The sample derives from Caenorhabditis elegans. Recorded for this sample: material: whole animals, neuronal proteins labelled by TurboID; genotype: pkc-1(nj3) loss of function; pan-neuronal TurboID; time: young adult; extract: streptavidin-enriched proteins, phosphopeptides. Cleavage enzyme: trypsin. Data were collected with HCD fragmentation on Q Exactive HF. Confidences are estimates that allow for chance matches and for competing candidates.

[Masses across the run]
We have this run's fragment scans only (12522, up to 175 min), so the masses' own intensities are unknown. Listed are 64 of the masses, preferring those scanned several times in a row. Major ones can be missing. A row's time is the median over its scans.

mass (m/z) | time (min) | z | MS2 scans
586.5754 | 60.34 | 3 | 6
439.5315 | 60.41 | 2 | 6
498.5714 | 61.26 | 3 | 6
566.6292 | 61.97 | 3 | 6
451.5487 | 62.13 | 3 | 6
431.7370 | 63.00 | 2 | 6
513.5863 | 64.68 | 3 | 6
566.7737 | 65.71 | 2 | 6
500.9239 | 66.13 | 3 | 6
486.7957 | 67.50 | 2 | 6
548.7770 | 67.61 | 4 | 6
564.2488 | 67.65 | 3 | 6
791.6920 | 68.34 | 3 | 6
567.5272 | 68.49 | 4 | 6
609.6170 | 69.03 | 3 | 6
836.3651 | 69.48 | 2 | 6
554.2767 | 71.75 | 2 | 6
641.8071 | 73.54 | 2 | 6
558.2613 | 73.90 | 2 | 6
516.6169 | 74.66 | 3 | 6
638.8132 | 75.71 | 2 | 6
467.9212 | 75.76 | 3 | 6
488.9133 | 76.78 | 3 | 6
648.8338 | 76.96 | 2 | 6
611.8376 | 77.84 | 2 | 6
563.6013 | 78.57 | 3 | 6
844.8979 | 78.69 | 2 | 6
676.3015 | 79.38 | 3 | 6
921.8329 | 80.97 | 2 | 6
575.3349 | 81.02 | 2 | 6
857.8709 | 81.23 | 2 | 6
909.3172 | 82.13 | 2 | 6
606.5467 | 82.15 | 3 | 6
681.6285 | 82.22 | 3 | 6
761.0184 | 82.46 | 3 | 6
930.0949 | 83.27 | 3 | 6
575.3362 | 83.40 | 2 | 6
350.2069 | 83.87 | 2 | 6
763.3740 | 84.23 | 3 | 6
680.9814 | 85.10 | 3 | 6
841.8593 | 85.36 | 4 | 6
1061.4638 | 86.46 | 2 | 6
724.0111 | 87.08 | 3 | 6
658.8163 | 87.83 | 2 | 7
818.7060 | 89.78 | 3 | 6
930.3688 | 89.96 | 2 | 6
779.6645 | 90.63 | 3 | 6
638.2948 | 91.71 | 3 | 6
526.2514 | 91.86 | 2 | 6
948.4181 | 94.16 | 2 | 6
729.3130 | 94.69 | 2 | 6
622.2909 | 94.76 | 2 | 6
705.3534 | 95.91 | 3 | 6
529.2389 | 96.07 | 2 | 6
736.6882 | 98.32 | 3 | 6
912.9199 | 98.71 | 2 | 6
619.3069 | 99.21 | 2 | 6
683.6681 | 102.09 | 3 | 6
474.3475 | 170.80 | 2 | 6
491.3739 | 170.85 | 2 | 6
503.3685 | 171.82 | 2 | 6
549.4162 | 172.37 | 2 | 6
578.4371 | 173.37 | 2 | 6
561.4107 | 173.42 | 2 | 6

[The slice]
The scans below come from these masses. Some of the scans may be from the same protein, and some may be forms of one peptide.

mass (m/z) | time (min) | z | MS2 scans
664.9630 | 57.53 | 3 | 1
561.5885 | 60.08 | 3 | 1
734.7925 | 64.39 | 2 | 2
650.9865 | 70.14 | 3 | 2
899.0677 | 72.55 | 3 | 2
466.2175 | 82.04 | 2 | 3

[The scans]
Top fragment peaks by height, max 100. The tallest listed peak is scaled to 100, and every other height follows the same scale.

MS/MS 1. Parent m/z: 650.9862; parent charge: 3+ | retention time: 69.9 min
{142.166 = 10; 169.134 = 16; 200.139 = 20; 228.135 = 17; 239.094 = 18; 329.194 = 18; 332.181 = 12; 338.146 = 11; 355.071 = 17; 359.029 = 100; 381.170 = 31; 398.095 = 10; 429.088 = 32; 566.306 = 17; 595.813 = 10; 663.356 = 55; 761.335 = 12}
Interpreted peaks: a2 = 200.14; b2 = 228.14; y3 = 329.19; y7-H3PO4^2+ = 332.18; internal EAH = 338.15; y7^2+ = 381.17; y6-H3PO4 = 566.31; b11^2+ = 595.81; y7-H3PO4 = 663.36; y7 = 761.34
Ranked matches:
  NLEAHVKPVSDPPAS(+79.97)PGR (confidence 60%)

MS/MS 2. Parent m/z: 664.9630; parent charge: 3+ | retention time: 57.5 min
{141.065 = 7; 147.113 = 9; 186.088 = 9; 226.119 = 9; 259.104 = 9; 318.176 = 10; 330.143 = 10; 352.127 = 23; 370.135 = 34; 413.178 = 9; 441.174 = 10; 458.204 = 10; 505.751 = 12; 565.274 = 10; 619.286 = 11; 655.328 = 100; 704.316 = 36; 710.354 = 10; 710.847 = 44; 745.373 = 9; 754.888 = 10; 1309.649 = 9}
Interpreted peaks: y1 = 147.11; b3 = 186.09; internal QP = 226.12; internal GSN = 259.10; y3 = 318.18; internal GSNA = 330.14; b5-NH3 = 370.14; y8-H2O^2+ = 413.18; b6-NH3 = 441.17; b6 = 458.20; y10-H3PO4^2+ = 505.75; internal PTTHQ = 565.27; y13-H3PO4^2+ = 655.33; y13^2+ = 704.32; y8-H3PO4 = 745.37; y13-H3PO4 = 1309.65
Ranked matches:
  AGGSNAQPTTHQS(+79.97)TGSLGNK (confidence 35%)
  AGGSNAQPTTHQSTGS(+79.97)LGNK (confidence 30%)
  AGGSNAQPTTHQST(+79.97)GSLGNK (confidence 20%)
The site of the modification is ambiguous.

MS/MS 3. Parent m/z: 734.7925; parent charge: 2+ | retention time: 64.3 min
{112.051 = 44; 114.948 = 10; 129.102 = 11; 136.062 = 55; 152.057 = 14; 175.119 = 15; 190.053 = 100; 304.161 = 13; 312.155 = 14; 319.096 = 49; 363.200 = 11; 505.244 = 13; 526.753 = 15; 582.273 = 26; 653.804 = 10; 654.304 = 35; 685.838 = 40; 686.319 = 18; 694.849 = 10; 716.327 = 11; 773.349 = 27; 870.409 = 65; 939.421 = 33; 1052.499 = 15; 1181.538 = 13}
Interpreted peaks: y1 = 175.12; b1 = 190.05; y2 = 304.16; b2 = 319.10; y10-H3PO4^2+ = 526.75; y6 = 716.33; y7 = 773.35; y8 = 870.41; y9-H3PO4 = 939.42; y10-H3PO4 = 1052.50; y11-H3PO4 = 1181.54
Ranked matches:
  (+42.01)-M(+15.99)EIS(+79.97)PGSSTHER (confidence 99%)

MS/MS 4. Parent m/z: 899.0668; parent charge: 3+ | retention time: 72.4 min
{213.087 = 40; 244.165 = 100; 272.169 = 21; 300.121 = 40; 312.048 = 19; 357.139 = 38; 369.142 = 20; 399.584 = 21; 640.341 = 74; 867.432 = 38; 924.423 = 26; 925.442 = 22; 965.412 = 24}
Interpreted peaks: b2-H2O = 213.09; y2 = 244.17; b3-H2O = 300.12; b4-H2O = 357.14; y6 = 640.34; y9-H3PO4 = 867.43; y17^2+ = 924.42; y9 = 965.41
Ranked matches:
  (+42.01)-STSGSGGGNTPDLSKENVASS(+79.97)PNANPK (confidence 45%)
  (+42.01)-STSGSGGGNTPDLSKENVAS(+79.97)SPNANPK (confidence 15%)
The site of the modification is ambiguous.

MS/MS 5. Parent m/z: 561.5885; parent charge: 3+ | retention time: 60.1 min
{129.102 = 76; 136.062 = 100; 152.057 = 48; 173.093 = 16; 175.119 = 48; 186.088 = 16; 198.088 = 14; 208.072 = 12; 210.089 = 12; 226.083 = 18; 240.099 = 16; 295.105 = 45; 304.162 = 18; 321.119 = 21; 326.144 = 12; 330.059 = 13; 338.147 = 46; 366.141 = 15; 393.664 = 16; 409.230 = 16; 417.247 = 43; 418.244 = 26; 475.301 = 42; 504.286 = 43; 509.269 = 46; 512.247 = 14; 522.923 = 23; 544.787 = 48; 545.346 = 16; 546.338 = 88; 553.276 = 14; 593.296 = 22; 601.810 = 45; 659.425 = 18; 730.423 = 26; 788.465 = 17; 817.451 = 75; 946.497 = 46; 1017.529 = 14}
Interpreted peaks: y1 = 175.12; b2-NH3 = 226.08; y2 = 304.16; y7^2+ = 409.23; y3 = 417.25; y9^2+ = 509.27; y10^2+ = 544.79; y4 = 545.35; y11-NH3^2+ = 593.30; y11^2+ = 601.81; y6 = 730.42; y7 = 817.45; y8 = 946.50; y9 = 1017.53
Ranked matches:
  QNS(+79.97)ANAAESGQKLER (confidence 99%)

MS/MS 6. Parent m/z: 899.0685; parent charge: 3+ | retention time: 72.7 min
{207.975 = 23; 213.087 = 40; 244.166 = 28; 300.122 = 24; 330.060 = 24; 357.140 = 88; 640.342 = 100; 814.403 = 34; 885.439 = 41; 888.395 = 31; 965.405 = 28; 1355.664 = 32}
Interpreted peaks: b2-H3PO4 = 213.09; y2 = 244.17; b3-H3PO4 = 300.12; b4-H3PO4 = 357.14; y6 = 640.34; y8 = 814.40; y9 = 885.44
Ranked matches:
  (+42.01)-S(+79.97)TSGSGGGNTPDLSKENVASSPNANPK (confidence 40%)
  (+42.01)-ST(+79.97)SGSGGGNTPDLSKENVASSPNANPK (confidence 25%)
  (+42.01)-STS(+79.97)GSGGGNTPDLSKENVASSPNANPK (confidence 10%)
  (+42.01)-STSGSGGGNT(+79.97)PDLSKENVASSPNANPK (confidence 10%)
The site of the modification is ambiguous.

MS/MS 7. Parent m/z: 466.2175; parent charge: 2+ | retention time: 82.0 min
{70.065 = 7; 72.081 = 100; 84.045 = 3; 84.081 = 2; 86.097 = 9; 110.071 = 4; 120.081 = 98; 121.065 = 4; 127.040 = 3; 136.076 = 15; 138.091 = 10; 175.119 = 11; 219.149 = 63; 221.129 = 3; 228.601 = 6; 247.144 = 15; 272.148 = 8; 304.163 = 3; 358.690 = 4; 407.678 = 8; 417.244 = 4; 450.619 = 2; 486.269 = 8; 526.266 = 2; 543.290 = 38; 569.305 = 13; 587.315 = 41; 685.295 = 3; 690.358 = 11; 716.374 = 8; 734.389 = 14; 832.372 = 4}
Interpreted peaks: immonium V = 72.08; immonium E-H2O = 84.05; immonium L/I = 86.10; immonium F = 120.08; y1 = 175.12; a2 = 219.15; b2 = 247.14; y2 = 304.16; y6-H2O^2+ = 407.68; y3 = 417.24; y4-H3PO4 = 486.27; y5-H3PO4 = 587.32; y5 = 685.30; y6-H3PO4 = 734.39; y6 = 832.37
Ranked matches:
  VFTS(+79.97)LER (confidence 90%)
  VFT(+79.97)SLER (confidence 5%)
The site of the modification is ambiguous.

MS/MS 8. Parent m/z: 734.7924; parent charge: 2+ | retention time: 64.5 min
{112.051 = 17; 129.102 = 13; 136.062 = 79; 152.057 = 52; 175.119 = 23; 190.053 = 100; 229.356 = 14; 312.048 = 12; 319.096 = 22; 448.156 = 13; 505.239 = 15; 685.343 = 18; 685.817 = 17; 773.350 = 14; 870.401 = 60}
Same precursor as scan 3 and at about the same time. Recurring here: scan 3's b1, b2, y1, y7 and y8.
Interpreted peaks: y1 = 175.12; b1 = 190.05; b2 = 319.10; y7 = 773.35; y8 = 870.40
Ranked matches:
  (+42.01)-M(+15.99)EIS(+79.97)PGSSTHER (confidence 90%)

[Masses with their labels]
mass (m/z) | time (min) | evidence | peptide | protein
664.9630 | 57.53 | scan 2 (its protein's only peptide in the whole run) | AGGSNAQPTTHQS(+79.97)TGSLGNK (site uncertain) | scm-1 (rests on one peptide)
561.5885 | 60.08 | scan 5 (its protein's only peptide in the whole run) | QNS(+79.97)ANAAESGQKLER | tdc-1 (rests on one peptide)
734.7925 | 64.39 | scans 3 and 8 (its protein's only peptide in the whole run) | (+42.01)-M(+15.99)EIS(+79.97)PGSSTHER | cdk-12 (rests on one peptide)
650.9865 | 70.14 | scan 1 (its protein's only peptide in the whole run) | NLEAHVKPVSDPPAS(+79.97)PGR (uncertain) | C34F6.9, if the peptide is right (rests on one peptide)
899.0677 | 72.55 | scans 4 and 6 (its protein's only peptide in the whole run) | (+42.01)-STSGSGGGNTPDLSKENVASS(+79.97)PNANPK (only a guess) | ztf-7, if the peptide is right (rests on one peptide)
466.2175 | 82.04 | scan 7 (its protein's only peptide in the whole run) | VFTS(+79.97)LER (site uncertain) | pig-1 (rests on one peptide)